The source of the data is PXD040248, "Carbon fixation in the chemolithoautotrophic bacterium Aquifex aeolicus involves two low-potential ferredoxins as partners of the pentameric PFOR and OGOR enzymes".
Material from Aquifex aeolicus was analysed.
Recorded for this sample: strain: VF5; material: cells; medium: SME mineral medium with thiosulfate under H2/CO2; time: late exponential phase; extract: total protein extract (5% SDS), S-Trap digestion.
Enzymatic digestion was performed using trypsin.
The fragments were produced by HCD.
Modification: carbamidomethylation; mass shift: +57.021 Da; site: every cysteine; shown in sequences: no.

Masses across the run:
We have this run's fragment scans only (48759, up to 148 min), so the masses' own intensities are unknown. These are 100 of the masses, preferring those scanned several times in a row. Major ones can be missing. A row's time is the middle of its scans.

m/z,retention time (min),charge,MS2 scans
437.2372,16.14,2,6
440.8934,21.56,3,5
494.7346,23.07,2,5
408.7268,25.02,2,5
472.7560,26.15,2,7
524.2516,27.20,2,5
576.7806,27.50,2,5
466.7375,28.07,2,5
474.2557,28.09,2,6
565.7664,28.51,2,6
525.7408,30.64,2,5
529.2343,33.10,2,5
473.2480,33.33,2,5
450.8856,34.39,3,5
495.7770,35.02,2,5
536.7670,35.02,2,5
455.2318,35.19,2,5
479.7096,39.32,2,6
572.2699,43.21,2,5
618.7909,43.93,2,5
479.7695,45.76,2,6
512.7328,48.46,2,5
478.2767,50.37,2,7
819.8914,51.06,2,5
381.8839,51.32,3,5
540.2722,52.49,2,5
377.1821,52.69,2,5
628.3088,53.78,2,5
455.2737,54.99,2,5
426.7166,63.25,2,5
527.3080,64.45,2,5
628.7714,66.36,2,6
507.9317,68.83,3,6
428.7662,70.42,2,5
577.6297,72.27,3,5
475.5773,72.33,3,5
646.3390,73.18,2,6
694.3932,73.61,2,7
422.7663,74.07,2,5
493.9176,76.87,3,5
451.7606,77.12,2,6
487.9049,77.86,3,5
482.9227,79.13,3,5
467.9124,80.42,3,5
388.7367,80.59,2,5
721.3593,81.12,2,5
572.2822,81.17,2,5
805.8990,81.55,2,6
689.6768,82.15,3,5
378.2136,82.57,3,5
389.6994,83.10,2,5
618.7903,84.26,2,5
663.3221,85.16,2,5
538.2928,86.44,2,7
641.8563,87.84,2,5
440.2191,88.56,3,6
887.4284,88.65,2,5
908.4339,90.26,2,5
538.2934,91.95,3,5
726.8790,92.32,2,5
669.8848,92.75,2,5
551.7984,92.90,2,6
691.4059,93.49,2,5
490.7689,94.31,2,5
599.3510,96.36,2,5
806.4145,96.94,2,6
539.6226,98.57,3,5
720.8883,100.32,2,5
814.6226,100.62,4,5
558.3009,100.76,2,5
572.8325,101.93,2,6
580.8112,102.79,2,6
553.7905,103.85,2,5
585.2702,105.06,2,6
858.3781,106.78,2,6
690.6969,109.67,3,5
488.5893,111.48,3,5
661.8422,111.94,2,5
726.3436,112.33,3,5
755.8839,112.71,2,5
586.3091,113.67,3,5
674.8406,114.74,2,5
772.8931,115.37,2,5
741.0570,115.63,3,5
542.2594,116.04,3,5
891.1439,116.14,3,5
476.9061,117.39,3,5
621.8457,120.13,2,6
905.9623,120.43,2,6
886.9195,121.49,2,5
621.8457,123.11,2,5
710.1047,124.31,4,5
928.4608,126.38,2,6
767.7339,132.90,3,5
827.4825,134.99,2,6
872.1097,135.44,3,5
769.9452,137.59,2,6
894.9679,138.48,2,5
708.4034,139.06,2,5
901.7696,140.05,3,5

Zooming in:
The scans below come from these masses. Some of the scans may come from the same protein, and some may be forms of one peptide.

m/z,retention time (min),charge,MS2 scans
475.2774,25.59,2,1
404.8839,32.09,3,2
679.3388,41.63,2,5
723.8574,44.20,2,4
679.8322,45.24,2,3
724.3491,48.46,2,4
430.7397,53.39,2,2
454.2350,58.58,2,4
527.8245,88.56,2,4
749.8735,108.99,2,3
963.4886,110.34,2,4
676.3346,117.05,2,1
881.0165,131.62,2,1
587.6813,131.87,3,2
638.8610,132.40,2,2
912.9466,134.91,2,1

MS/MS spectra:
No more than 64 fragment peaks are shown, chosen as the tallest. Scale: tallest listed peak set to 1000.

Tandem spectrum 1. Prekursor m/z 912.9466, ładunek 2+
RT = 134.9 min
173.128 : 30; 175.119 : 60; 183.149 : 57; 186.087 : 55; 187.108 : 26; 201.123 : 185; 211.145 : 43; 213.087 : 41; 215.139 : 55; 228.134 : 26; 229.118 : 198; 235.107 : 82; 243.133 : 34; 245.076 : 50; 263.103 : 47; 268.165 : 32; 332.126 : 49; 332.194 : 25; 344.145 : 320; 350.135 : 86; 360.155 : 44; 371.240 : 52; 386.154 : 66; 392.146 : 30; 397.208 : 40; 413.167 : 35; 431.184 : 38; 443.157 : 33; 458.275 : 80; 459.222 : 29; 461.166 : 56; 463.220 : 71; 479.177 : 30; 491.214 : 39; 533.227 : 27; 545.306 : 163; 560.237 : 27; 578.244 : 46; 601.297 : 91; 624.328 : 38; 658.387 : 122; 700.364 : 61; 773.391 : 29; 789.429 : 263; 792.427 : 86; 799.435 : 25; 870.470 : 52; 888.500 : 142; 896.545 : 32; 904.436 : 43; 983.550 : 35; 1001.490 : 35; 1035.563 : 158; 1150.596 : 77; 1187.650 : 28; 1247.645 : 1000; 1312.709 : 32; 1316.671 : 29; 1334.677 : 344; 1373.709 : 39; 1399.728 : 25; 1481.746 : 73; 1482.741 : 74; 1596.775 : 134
Rank 1: VEDFSPDFVMLSSPVR [0.99]
Protein: prephenate dehydrogenase (tyrA, O67636)
Peak annotations: [(1247.65, "y11"), (1334.68, "y12"), (344.15, "b3"), (789.43, "y7"), (229.12, "b2"), (201.12, "a2"), (545.31, "y5"), (1035.56, "y9"), (888.50, "y8"), (1596.78, "y14"), (658.39, "y6"), (350.14, "internal DFS"), (235.11, "internal FS"), (458.28, "y4"), (1150.60, "y10"), (1482.74, "y13 13C"), (1481.75, "y13"), (463.22, "a4"), (175.12, "y1"), (371.24, "y3"), (245.08, "internal ED"), (332.13, "internal DFS-H2O"), (263.10, "internal DF"), (578.24, "b5"), (360.16, "internal PDF"), (904.44, "p-NH3^2+"), (213.09, "internal PD"), (491.21, "b4"), (624.33, "y11^2+"), (479.18, "internal EDFS"), (392.15, "internal EDF"), (1316.67, "y12-H2O"), (459.22, "internal PDFV"), (560.24, "b5-H2O")]

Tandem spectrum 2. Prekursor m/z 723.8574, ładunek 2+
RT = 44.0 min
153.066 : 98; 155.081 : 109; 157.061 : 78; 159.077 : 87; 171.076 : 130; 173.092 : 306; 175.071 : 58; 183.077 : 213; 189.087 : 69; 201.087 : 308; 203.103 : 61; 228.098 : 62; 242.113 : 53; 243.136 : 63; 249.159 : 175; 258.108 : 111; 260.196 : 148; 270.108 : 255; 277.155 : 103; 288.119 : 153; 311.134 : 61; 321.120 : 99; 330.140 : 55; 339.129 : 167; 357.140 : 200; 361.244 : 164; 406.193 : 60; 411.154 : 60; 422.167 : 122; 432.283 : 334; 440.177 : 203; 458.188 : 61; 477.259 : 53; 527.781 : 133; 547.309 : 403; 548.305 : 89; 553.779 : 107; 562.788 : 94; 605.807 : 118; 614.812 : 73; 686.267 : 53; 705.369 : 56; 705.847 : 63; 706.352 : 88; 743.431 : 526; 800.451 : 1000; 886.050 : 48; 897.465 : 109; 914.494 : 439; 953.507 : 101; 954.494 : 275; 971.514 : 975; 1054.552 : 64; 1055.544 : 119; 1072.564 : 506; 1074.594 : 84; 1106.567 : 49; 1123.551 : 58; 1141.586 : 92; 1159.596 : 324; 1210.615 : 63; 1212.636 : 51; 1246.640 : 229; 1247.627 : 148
Rank 1: EASSTGNGPVDATIK [0.99]
Protein: 2-isopropylmalate synthase (leuA, O67862)
Peak annotations: [(800.45, "y8"), (971.51, "y10"), (743.43, "y7"), (1072.56, "y11"), (914.49, "y9"), (547.31, "y5"), (432.28, "y4"), (1159.60, "y12"), (201.09, "b2"), (173.09, "a2"), (954.49, "y10-NH3"), (270.11, "b3-H2O"), (1246.64, "y13"), (183.08, "b2-H2O"), (357.14, "b4-H2O"), (361.24, "y3"), (288.12, "b3"), (260.20, "y2"), (527.78, "y11-H2O^2+"), (171.08, "internal ST-H2O"), (1055.54, "y11-NH3"), (155.08, "internal GP"), (897.47, "y9-NH3"), (953.51, "y10-H2O"), (1141.59, "y12-H2O"), (159.08, "internal AS"), (157.06, "internal SS-H2O"), (614.81, "y13-H2O^2+"), (189.09, "internal ST"), (1054.55, "y11-H2O"), (458.19, "b5-H2O"), (175.07, "internal SS"), (330.14, "internal TGNG"), (477.26, "y10-H2O^2+"), (686.27, "b8-H2O")]

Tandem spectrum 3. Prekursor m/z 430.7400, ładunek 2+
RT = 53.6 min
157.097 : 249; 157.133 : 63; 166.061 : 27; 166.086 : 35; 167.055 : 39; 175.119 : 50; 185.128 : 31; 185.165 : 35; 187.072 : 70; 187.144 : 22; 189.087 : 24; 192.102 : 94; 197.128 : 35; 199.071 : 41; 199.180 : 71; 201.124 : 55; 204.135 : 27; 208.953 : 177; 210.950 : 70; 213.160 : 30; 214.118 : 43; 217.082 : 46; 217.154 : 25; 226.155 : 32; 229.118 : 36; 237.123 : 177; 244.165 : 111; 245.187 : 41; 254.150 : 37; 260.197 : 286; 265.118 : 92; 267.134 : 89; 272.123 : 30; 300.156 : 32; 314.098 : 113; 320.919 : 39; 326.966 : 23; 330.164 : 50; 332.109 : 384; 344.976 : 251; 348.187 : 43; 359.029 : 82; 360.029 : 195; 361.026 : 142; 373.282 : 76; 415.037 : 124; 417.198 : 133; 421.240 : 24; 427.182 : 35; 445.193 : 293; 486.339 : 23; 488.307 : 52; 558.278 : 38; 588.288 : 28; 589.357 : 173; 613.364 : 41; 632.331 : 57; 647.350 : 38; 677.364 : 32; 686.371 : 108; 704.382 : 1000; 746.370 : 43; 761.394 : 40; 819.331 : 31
Rank 1: GVDTDIIK [0.99]
Protein: 2-isopropylmalate synthase (leuA, O67862)
Peak annotations: [(704.38, "y6"), (332.11, "internal DTD"), (445.19, "internal DTDI"), (260.20, "y2"), (157.10, "b2"), (589.36, "y5"), (314.10, "internal DTD-H2O"), (686.37, "y6-H2O"), (373.28, "y3"), (488.31, "y4"), (330.16, "internal TDI"), (272.12, "b3")]

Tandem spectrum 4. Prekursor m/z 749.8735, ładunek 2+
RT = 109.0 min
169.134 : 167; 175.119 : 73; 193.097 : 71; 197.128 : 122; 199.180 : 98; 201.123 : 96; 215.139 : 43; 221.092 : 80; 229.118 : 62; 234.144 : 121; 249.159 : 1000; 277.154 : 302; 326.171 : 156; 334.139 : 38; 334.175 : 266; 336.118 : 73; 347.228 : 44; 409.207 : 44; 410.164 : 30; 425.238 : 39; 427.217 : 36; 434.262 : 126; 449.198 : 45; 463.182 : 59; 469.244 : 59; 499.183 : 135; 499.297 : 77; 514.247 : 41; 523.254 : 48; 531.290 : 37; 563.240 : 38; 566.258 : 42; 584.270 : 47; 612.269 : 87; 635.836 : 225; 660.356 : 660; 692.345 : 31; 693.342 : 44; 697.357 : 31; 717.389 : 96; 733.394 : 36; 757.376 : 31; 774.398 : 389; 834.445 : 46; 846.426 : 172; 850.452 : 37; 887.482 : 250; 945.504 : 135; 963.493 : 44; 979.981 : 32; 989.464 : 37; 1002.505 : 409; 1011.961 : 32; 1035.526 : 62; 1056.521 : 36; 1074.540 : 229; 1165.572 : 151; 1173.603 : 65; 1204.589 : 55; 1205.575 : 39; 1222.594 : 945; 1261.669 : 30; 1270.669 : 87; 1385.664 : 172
Rank 1: IYGYDINPESISK [0.99]
Protein: prephenate dehydrogenase (tyrA, O67636)
Peak annotations: [(249.16, "a2"), (1222.59, "y11"), (660.36, "y6"), (1002.51, "y9"), (774.40, "y7"), (277.15, "b2"), (334.18, "b3"), (887.48, "y8"), (1385.66, "y12"), (1165.57, "y10"), (499.18, "internal YGYD"), (434.26, "y4"), (234.14, "y2"), (201.12, "internal SI"), (612.27, "b5"), (221.09, "internal YG"), (336.12, "internal GYD"), (193.10, "internal YG-CO"), (229.12, "internal DI"), (1204.59, "y11-H2O"), (584.27, "a5"), (347.23, "y3"), (514.25, "internal PESIS"), (1205.58, "y11-NH3"), (427.22, "internal PESI"), (757.38, "y7-NH3")]

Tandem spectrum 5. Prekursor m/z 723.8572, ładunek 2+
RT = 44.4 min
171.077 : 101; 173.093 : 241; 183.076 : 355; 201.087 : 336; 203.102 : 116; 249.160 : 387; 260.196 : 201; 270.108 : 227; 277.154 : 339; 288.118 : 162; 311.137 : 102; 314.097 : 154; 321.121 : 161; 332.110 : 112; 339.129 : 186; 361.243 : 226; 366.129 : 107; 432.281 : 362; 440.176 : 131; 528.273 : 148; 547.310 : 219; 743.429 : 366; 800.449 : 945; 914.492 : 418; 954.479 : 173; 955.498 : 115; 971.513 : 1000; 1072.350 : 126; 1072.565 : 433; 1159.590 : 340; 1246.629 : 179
Same precursor as scan 2 and at about the same time. Recurring here: scan 2's y5, y7, y8, y9, y10, y11, y12 and y13.
Rank 1: EASSTGNGPVDATIK [0.99]
Protein: 2-isopropylmalate synthase (leuA, O67862)
Peak annotations: [(971.51, "y10"), (800.45, "y8"), (1072.57, "y11"), (914.49, "y9"), (743.43, "y7"), (432.28, "y4"), (183.08, "b2-H2O"), (1159.59, "y12"), (201.09, "b2"), (173.09, "a2"), (270.11, "b3-H2O"), (361.24, "y3"), (547.31, "y5"), (260.20, "y2"), (1246.63, "y13"), (954.48, "y10-NH3"), (288.12, "b3"), (528.27, "y11-NH3^2+")]

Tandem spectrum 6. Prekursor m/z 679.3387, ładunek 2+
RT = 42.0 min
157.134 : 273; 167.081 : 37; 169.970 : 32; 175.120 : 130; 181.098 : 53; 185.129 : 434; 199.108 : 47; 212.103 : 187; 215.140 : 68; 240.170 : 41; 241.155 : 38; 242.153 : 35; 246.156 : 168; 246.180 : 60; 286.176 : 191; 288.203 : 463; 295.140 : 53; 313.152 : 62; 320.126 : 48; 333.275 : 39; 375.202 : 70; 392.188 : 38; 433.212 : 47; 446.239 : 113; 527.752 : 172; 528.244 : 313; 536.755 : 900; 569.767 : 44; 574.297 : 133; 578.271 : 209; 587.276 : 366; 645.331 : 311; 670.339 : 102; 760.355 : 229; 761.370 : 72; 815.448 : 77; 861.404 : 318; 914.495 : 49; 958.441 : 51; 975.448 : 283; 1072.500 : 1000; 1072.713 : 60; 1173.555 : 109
Rank 1: ALTPNTDAQAEAR [0.99]
Protein: 2-isopropylmalate synthase (leuA, O67862)
Peak annotations: [(1072.50, "y10"), (536.76, "y10^2+"), (185.13, "b2"), (587.28, "y11^2+"), (861.40, "y8"), (528.24, "y10-NH3^2+"), (645.33, "y6"), (975.45, "y9"), (157.13, "a2"), (760.36, "y7"), (578.27, "y11-H2O^2+"), (286.18, "b3"), (212.10, "internal PN"), (527.75, "y10-H2O^2+"), (246.16, "y2"), (574.30, "y5"), (175.12, "y1"), (446.24, "y4"), (1173.56, "y11"), (670.34, "p-H2O^2+"), (375.20, "y3"), (215.14, "internal LT"), (313.15, "internal TPN"), (181.10, "internal TP-H2O"), (295.14, "internal TPN-H2O"), (199.11, "internal TP")]

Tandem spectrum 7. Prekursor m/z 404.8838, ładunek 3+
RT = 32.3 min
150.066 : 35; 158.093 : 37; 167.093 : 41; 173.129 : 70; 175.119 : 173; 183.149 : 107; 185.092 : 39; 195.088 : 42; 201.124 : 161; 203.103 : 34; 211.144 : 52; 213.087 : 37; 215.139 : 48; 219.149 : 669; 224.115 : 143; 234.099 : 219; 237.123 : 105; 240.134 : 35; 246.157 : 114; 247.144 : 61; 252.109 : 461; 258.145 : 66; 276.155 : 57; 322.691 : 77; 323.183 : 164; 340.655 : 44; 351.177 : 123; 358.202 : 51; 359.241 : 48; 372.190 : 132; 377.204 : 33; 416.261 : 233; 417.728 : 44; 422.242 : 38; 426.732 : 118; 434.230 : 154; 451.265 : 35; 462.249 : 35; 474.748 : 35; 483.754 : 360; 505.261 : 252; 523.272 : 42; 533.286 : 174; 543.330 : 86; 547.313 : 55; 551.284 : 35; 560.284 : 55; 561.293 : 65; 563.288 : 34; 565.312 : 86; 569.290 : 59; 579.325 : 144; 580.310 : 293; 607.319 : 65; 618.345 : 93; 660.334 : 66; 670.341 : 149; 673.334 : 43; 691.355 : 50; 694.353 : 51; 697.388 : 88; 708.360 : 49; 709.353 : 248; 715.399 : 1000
Rank 1: FVGGHPIAGTEK [0.99]
Protein: prephenate dehydrogenase (tyrA, O67636)
Peak annotations: [(715.40, "y7"), (219.15, "a2"), (252.11, "internal GGH"), (483.75, "y10^2+"), (505.26, "y5"), (533.29, "y11^2+"), (351.18, "internal VGGH"), (426.73, "y8^2+"), (183.15, "internal PI-CO"), (618.35, "y6"), (697.39, "y7-H2O"), (258.15, "y2-H2O"), (247.14, "b2"), (569.29, "internal PIAGTE"), (276.16, "y2"), (211.14, "internal PI"), (358.20, "y7^2+"), (417.73, "y8-H2O^2+"), (195.09, "internal GH"), (167.09, "internal GH-CO"), (474.75, "y10-H2O^2+"), (377.20, "y3")]

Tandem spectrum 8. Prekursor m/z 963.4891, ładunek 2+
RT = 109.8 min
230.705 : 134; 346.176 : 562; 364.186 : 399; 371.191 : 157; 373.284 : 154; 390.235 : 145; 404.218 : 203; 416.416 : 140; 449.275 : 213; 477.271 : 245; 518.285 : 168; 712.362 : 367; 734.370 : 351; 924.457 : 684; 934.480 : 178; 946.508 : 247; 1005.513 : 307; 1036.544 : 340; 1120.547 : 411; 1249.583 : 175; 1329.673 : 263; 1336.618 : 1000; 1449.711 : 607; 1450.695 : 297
Rank 1: LSYILSEDATVTDQGSVK [0.99]
Protein: prephenate dehydrogenase (tyrA, O67636)
Peak annotations: [(1336.62, "y13"), (1449.71, "y14"), (346.18, "b3-H2O"), (1120.55, "y11"), (364.19, "b3"), (734.37, "y7"), (1005.51, "y10"), (477.27, "b4"), (449.28, "a4"), (934.48, "y9"), (1249.58, "y12"), (518.29, "y5"), (390.24, "y4")]

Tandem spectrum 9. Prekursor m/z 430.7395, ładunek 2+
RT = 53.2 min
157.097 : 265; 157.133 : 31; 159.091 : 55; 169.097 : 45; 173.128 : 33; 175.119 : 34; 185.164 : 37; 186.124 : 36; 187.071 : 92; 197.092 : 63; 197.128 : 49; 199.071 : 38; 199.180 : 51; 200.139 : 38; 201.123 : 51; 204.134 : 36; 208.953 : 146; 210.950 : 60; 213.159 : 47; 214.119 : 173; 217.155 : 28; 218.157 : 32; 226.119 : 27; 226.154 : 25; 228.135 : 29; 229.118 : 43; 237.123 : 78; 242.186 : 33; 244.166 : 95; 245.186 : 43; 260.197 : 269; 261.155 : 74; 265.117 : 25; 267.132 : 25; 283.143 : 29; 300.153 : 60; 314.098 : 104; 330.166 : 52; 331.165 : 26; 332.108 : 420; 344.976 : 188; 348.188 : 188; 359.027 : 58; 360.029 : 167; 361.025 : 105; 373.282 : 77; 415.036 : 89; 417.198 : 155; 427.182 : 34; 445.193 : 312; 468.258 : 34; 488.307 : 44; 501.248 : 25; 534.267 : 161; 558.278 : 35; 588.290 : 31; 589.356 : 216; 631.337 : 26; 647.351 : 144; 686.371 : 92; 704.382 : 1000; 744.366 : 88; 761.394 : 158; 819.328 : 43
The same precursor as scan 3 and at about the same time. Recurring here: that scan's b2, y2, y3, y4, y5 and y6.
Rank 1: GVDTDIIK [0.99]
Protein: 2-isopropylmalate synthase (leuA, O67862)
Peak annotations: [(704.38, "y6"), (332.11, "internal DTD"), (445.19, "internal DTDI"), (260.20, "y2"), (157.10, "b2"), (589.36, "y5"), (314.10, "internal DTD-H2O"), (686.37, "y6-H2O"), (373.28, "y3"), (330.17, "internal TDI"), (488.31, "y4"), (242.19, "y2-H2O")]

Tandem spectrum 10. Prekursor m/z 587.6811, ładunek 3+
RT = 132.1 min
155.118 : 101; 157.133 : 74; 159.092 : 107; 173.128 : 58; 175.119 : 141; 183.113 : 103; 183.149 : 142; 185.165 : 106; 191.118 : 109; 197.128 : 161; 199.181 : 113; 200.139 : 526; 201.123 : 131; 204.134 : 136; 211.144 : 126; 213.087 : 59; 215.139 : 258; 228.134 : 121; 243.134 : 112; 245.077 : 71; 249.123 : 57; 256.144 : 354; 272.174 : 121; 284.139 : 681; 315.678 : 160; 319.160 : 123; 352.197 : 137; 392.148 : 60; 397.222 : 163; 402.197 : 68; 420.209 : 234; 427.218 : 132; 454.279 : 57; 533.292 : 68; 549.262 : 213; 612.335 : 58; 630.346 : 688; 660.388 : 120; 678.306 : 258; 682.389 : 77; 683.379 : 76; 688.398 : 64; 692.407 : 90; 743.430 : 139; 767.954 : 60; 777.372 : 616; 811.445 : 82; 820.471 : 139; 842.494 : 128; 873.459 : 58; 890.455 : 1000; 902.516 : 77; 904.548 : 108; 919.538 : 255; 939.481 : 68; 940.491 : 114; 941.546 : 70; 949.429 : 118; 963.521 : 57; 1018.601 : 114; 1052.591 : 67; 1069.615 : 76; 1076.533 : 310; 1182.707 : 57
Rank 1: NLLTHLQVVLPITN[Deamidated]GK [0.99]
Protein: YjbQ family protein (aq_2013, O67812)
Peak annotations: [(630.35, "y6"), (200.14, "a2"), (919.54, "b8"), (420.21, "y4"), (315.68, "y6^2+"), (820.47, "b7"), (743.43, "y7"), (352.20, "internal LTH"), (204.13, "y2"), (427.22, "internal PITN[Deamidated]"), (842.49, "y8"), (319.16, "y3"), (228.13, "b2"), (660.39, "y12^2+"), (1018.60, "b9"), (692.41, "b6"), (902.52, "b8-NH3"), (1069.62, "y10"), (533.29, "y5"), (402.20, "y4-H2O"), (1052.59, "y10-NH3"), (612.34, "y6-H2O"), (1182.71, "y11")]

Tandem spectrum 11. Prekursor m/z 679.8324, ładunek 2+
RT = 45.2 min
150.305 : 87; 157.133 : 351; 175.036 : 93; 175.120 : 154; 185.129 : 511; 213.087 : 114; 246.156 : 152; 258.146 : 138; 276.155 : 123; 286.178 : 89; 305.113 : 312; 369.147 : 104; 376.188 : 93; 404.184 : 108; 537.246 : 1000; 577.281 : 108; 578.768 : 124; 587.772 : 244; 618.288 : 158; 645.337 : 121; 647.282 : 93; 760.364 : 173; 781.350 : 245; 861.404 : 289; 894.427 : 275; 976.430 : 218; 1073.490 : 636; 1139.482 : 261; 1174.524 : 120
Against scan 6, this peptide measures about 0.99 Da heavier. The peaks in common include scan 6's b2, b3, y1, y2, y6, y7 and y8. Moved by the same mass, divided by the ion's charge: that scan's y9 to 976.43, y10 to 1073.49, y10^2+ to 537.25, y11 to 1174.52, y11^2+ to 587.77.
Rank 1: ALTPN[Deamidated]TDAQAEAR [0.99]
Protein: 2-isopropylmalate synthase (leuA, O67862)
Peak annotations: [(537.25, "y10^2+"), (1073.49, "y10"), (185.13, "b2"), (157.13, "a2"), (861.40, "y8"), (587.77, "y11^2+"), (976.43, "y9"), (760.36, "y7"), (175.12, "y1"), (246.16, "y2"), (578.77, "y11-H2O^2+"), (645.34, "y6"), (1174.52, "y11"), (213.09, "internal PN[Deamidated]"), (286.18, "b3")]

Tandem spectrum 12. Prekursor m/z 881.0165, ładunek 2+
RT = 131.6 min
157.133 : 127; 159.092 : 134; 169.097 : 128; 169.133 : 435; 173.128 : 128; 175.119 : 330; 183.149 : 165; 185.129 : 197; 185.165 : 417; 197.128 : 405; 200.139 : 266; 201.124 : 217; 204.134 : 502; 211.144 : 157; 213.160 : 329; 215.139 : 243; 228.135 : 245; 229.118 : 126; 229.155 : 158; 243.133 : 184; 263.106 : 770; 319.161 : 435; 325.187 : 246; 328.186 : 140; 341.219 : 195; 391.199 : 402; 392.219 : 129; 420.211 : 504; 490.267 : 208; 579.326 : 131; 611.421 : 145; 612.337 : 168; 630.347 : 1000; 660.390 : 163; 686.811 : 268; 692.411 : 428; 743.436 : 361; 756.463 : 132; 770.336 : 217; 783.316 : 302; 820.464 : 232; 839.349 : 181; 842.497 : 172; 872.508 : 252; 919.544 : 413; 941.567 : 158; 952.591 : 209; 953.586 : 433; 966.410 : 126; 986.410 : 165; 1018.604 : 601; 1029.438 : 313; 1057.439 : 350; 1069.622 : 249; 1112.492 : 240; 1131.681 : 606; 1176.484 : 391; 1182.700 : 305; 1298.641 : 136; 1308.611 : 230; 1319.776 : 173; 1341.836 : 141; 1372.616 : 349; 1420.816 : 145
The same neutral mass as scan 10, at another charge. The peaks in common include that scan's y3, y4, y6, y7, y8, y10, y11 and y12^2+.
Rank 1: NLLTHLQVVLPITN[Deamidated]GK [0.99]
Protein: YjbQ family protein (aq_2013, O67812)
Peak annotations: [(630.35, "y6"), (1131.68, "b10"), (1018.60, "b9"), (420.21, "y4"), (204.13, "y2"), (319.16, "y3"), (692.41, "b6"), (185.17, "internal VL-CO"), (919.54, "b8"), (197.13, "internal LT-H2O"), (743.44, "y7"), (213.16, "internal VL"), (1182.70, "y11"), (200.14, "a2"), (872.51, "p-NH3^2+"), (1069.62, "y10"), (228.14, "b2"), (215.14, "internal LT"), (820.46, "b7"), (341.22, "b3"), (1319.78, "y12"), (842.50, "y8"), (612.34, "y6-H2O"), (183.15, "internal LP-CO"), (660.39, "y12^2+"), (941.57, "y9"), (211.14, "internal LP"), (1420.82, "y13"), (1341.84, "b12"), (579.33, "b5")]

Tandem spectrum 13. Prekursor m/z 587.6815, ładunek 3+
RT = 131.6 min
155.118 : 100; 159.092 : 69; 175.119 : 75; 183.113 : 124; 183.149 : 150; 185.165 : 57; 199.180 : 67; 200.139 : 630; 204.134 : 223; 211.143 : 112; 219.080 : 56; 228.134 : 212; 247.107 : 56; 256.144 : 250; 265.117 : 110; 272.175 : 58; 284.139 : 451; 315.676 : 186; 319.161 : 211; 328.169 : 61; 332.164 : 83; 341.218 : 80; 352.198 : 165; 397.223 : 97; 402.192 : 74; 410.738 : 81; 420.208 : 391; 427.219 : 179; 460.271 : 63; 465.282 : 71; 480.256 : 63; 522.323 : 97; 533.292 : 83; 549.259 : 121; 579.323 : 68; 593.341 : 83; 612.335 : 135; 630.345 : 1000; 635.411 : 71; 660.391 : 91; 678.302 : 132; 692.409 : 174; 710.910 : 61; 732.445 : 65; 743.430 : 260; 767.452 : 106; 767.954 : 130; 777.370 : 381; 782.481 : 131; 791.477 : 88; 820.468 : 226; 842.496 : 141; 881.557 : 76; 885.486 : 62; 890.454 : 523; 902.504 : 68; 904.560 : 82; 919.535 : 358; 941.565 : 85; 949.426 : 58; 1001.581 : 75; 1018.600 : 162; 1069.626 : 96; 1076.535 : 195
Same precursor as scan 10. The peaks in common include that scan's y4, y5, y6, y6^2+, y7, y8, y10 and y12^2+.
Rank 1: NLLTHLQVVLPITN[Deamidated]GK [0.99]
Protein: YjbQ family protein (aq_2013, O67812)
Peak annotations: [(630.35, "y6"), (200.14, "a2"), (420.21, "y4"), (919.54, "b8"), (743.43, "y7"), (820.47, "b7"), (204.13, "y2"), (228.13, "b2"), (319.16, "y3"), (315.68, "y6^2+"), (427.22, "internal PITN[Deamidated]"), (692.41, "b6"), (352.20, "internal LTH"), (1018.60, "b9"), (183.15, "internal LP-CO"), (842.50, "y8"), (612.34, "y6-H2O"), (767.95, "y14^2+ 13C"), (211.14, "internal LP"), (767.45, "y14^2+"), (1069.63, "y10"), (660.39, "y12^2+"), (941.57, "y9"), (533.29, "y5"), (410.74, "b7^2+"), (341.22, "b3"), (1001.58, "b9-NH3"), (465.28, "internal LLTH"), (902.50, "b8-NH3"), (579.32, "b5"), (480.26, "internal THLQ"), (460.27, "b8^2+"), (710.91, "y13^2+")]

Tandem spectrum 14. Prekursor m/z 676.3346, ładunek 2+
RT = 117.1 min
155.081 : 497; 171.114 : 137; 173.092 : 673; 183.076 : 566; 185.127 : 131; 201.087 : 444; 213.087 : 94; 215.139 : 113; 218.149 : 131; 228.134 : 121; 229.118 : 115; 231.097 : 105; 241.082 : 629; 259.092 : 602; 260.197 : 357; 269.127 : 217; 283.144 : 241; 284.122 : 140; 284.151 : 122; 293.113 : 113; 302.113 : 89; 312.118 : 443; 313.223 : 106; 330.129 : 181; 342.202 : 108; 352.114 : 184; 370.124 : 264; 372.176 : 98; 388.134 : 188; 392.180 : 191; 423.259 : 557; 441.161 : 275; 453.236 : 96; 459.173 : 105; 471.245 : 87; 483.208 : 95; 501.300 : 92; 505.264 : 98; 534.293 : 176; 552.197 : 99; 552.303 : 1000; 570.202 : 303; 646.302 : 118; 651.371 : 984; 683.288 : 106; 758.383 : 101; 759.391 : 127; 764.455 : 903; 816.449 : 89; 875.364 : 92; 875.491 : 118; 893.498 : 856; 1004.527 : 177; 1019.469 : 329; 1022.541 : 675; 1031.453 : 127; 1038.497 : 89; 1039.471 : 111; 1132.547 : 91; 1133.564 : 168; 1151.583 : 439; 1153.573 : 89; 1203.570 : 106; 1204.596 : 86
Rank 1: EAEEELVEYLK [0.99]
Protein: prephenate dehydrogenase (tyrA, O67636)
Peak annotations: [(552.30, "y4"), (651.37, "y5"), (764.46, "y6"), (893.50, "y7"), (1022.54, "y8"), (173.09, "a2"), (241.08, "internal EE-H2O"), (259.09, "internal EE"), (183.08, "b2-H2O"), (423.26, "y3"), (201.09, "b2"), (312.12, "b3-H2O"), (1151.58, "y9"), (260.20, "y2"), (570.20, "b5-H2O"), (441.16, "b4-H2O"), (370.12, "internal EEE-H2O"), (392.18, "internal VEY"), (388.13, "internal EEE"), (330.13, "b3"), (1004.53, "y8-H2O"), (534.29, "y4-H2O"), (1133.56, "y9-H2O"), (875.49, "y7-H2O"), (229.12, "internal VE"), (293.11, "internal EY"), (342.20, "internal ELV"), (683.29, "b6-H2O"), (231.10, "internal EE-CO"), (459.17, "b4"), (505.26, "internal LVEY"), (372.18, "internal EEL"), (471.25, "internal EELV")]

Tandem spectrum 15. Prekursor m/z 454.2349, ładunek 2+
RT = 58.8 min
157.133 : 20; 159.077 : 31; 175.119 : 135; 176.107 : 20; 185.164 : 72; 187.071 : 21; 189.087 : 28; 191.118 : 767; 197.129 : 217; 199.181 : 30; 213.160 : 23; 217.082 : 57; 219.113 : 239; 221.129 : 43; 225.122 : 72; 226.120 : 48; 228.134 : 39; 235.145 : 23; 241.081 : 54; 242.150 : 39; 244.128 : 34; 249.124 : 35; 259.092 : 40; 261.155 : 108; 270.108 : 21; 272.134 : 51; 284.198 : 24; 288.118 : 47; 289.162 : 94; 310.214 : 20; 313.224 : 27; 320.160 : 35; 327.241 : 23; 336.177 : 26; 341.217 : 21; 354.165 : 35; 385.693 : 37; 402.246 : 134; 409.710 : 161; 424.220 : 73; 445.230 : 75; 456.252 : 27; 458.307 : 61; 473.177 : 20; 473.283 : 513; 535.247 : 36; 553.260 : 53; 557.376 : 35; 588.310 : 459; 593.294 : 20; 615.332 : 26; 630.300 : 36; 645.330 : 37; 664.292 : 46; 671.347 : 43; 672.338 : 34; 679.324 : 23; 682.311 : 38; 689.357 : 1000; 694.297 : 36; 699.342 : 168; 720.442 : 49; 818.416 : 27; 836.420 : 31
Rank 1: AFTDALNR [0.99]
Protein: 2-isopropylmalate synthase (leuA, O67862)
Peak annotations: [(689.36, "y6"), (191.12, "a2"), (473.28, "y4"), (588.31, "y5"), (219.11, "b2"), (409.71, "y7-H2O^2+"), (175.12, "y1"), (402.25, "y3"), (289.16, "y2"), (445.23, "p-H2O^2+"), (217.08, "internal TD"), (272.13, "y2-NH3"), (288.12, "internal TDA"), (221.13, "internal FT-CO"), (671.35, "y6-H2O"), (228.13, "internal LN"), (320.16, "b3"), (249.12, "internal FT"), (159.08, "internal DA-CO"), (836.42, "y7"), (189.09, "internal TD-CO"), (456.25, "y4-NH3"), (818.42, "y7-H2O"), (336.18, "y6-H2O^2+"), (270.11, "internal TDA-H2O"), (187.07, "internal DA")]

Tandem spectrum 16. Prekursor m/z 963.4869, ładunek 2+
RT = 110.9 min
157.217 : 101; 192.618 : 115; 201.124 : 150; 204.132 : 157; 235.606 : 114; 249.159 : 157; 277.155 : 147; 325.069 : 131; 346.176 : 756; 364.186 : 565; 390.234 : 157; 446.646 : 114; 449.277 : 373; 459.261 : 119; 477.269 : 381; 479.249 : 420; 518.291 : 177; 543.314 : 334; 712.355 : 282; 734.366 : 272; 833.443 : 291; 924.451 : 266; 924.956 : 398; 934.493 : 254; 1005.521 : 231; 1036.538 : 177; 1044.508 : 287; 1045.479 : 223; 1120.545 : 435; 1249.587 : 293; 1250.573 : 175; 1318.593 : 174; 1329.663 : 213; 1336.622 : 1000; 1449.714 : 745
Same precursor as scan 8. Recurring here: that scan's y5, y7, y9, y10, y11, y12, y13 and y14.
Rank 1: LSYILSEDATVTDQGSVK [0.99]
Protein: prephenate dehydrogenase (tyrA, O67636)
Peak annotations: [(1336.62, "y13"), (346.18, "b3-H2O"), (1449.71, "y14"), (364.19, "b3"), (1120.55, "y11"), (477.27, "b4"), (449.28, "a4"), (1249.59, "y12"), (833.44, "y8"), (734.37, "y7"), (934.49, "y9"), (1005.52, "y10"), (518.29, "y5"), (1318.59, "y13-H2O"), (249.16, "internal YI-CO"), (390.23, "y4"), (201.12, "b2"), (277.16, "internal YI"), (459.26, "b4-H2O")]

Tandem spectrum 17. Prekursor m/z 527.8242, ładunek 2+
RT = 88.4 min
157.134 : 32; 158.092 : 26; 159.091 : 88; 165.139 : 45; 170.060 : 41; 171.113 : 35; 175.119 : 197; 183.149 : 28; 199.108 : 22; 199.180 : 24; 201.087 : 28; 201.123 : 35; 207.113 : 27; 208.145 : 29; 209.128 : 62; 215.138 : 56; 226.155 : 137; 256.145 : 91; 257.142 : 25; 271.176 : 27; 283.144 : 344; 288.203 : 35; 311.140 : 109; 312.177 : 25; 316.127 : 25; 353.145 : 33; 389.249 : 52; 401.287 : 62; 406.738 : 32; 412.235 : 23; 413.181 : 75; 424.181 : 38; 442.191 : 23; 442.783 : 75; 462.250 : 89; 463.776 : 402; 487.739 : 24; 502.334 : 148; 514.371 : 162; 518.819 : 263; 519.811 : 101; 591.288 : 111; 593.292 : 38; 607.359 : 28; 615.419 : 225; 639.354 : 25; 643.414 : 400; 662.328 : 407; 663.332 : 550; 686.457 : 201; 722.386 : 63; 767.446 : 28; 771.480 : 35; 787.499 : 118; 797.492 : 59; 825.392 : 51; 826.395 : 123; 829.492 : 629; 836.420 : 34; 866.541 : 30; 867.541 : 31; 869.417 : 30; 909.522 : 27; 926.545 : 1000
Rank 1: unidentified

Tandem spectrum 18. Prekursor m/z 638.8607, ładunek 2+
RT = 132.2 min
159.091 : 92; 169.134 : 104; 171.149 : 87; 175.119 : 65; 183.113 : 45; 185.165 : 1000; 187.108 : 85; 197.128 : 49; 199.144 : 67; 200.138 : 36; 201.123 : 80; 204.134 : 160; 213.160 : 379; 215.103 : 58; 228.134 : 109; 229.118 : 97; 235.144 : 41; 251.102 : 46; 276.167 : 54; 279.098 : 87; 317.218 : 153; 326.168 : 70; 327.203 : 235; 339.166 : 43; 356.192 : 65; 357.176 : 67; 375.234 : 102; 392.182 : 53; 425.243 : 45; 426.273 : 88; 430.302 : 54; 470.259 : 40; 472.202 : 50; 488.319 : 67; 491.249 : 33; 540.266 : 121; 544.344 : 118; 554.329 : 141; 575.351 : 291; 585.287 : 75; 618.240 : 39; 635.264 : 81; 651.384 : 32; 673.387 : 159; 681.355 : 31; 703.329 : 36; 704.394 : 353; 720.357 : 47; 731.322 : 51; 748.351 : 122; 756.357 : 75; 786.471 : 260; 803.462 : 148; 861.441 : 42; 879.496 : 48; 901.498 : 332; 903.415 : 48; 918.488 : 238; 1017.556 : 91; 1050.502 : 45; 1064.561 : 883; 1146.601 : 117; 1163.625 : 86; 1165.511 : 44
Rank 1: LVYDLENILGK [0.99]
Protein: prephenate dehydrogenase (tyrA, O67636)
Peak annotations: [(185.17, "a2"), (1064.56, "y9"), (213.16, "b2"), (901.50, "y8"), (786.47, "y7"), (204.13, "y2"), (673.39, "y6"), (317.22, "y3"), (544.34, "y5"), (1146.60, "y10-NH3"), (228.13, "internal NI"), (229.12, "internal DL"), (279.10, "internal YD"), (1163.63, "y10"), (187.11, "y2-NH3"), (201.12, "internal DL-CO"), (357.18, "internal LEN"), (430.30, "y4"), (392.18, "internal YDL"), (472.20, "internal DLEN"), (251.10, "internal YD-CO"), (339.17, "internal LEN-H2O"), (470.26, "internal LENI"), (200.14, "internal NI-CO"), (491.25, "b4")]

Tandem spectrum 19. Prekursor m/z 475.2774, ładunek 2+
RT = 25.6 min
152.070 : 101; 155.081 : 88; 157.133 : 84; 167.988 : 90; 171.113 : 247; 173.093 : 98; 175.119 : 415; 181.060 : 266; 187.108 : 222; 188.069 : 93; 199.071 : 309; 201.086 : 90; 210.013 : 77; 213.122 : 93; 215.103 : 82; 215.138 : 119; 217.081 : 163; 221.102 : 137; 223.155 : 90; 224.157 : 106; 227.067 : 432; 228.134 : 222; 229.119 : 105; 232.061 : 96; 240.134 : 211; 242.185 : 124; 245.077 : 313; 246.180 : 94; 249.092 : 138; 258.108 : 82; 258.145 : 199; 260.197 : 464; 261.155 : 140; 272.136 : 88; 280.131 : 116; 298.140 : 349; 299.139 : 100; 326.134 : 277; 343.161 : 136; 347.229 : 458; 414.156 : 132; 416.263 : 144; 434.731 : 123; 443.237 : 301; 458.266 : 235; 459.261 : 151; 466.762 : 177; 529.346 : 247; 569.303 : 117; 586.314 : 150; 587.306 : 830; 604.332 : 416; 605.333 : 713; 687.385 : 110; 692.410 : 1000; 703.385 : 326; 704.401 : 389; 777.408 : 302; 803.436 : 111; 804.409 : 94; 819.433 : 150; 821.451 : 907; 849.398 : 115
Rank 1: KEYIIQR [0.98]
Protein: 2-isopropylmalate synthase (leuA, O67862)
Peak annotations: [(692.41, "y5"), (821.45, "y6"), (175.12, "y1"), (529.35, "y4"), (240.13, "b2-H2O"), (258.15, "b2"), (466.76, "p-NH3^2+"), (416.26, "y3"), (803.44, "y6-H2O")]

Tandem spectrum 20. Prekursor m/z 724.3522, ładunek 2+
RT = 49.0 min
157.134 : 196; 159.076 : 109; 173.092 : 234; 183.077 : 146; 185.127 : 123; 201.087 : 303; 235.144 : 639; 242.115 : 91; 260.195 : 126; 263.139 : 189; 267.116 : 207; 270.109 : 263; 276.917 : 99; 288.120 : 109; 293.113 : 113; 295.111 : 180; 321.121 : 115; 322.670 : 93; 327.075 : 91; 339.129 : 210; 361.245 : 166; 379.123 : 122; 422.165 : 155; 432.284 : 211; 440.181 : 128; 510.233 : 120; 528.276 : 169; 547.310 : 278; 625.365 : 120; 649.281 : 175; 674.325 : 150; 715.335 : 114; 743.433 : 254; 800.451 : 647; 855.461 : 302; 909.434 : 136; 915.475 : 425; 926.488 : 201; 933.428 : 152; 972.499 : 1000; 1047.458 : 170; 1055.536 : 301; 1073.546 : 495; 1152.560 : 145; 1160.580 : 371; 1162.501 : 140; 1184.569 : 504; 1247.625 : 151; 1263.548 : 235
Compared with scan 2, this peptide measures about 0.99 Da heavier. Recurring here: that scan's b2, b3, y2, y3, y4, y5, y7 and y8. Shifted by that mass: that scan's y9 to 915.48, y10 to 972.50, y11 to 1073.55, y12 to 1160.58, y13 to 1247.63.
Rank 1: EASSTGN[Deamidated]GPVDATIK [0.99]
Protein: 2-isopropylmalate synthase (leuA, O67862)
Peak annotations: [(972.50, "y10"), (800.45, "y8"), (1073.55, "y11"), (915.48, "y9"), (1160.58, "y12"), (201.09, "b2"), (1055.54, "y11-H2O"), (547.31, "y5"), (270.11, "b3-H2O"), (743.43, "y7"), (173.09, "a2"), (432.28, "y4"), (528.28, "y11-H2O^2+"), (361.25, "y3"), (1247.63, "y13"), (183.08, "b2-H2O"), (260.20, "y2"), (715.34, "p-H2O^2+"), (288.12, "b3"), (159.08, "internal AS")]

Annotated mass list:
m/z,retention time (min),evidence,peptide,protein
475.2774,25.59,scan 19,KEYIIQR,leuA
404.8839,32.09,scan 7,FVGGHPIAGTEK,tyrA
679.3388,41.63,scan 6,ALTPNTDAQAEAR,leuA
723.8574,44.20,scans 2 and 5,EASSTGNGPVDATIK,leuA
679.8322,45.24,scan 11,ALTPN[Deamidated]TDAQAEAR,leuA
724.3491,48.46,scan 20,EASSTGN[Deamidated]GPVDATIK,leuA
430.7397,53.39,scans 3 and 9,GVDTDIIK,leuA
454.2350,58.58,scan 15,AFTDALNR,leuA
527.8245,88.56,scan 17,unknown,-
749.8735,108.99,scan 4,IYGYDINPESISK,tyrA
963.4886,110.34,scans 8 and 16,LSYILSEDATVTDQGSVK,tyrA
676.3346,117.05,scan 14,EAEEELVEYLK,tyrA
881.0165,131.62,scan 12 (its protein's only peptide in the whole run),NLLTHLQVVLPITN[Deamidated]GK,YjbQ family protein (O67812) (rests on one peptide)
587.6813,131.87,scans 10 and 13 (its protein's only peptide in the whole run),NLLTHLQVVLPITN[Deamidated]GK,YjbQ family protein (O67812) (rests on one peptide)
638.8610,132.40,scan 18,LVYDLENILGK,tyrA
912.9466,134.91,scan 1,VEDFSPDFVMLSSPVR,tyrA

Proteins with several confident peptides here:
- Scans 1, 4, 7, 8, 14, 16 and 18: 6 peptides of prephenate dehydrogenase (tyrA, O67636). These scans cover residues 58-70, 87-102, 111-128, 131-141, 143-154 and 291-301 of its 311 residues.
- Scans 2, 3, 5, 6, 9, 11, 15, 19 and 20: 5 peptides of 2-isopropylmalate synthase (leuA, O67862). These scans cover residues 422-436, 455-467, 481-488, 493-500 and 505-511 of its 520 residues.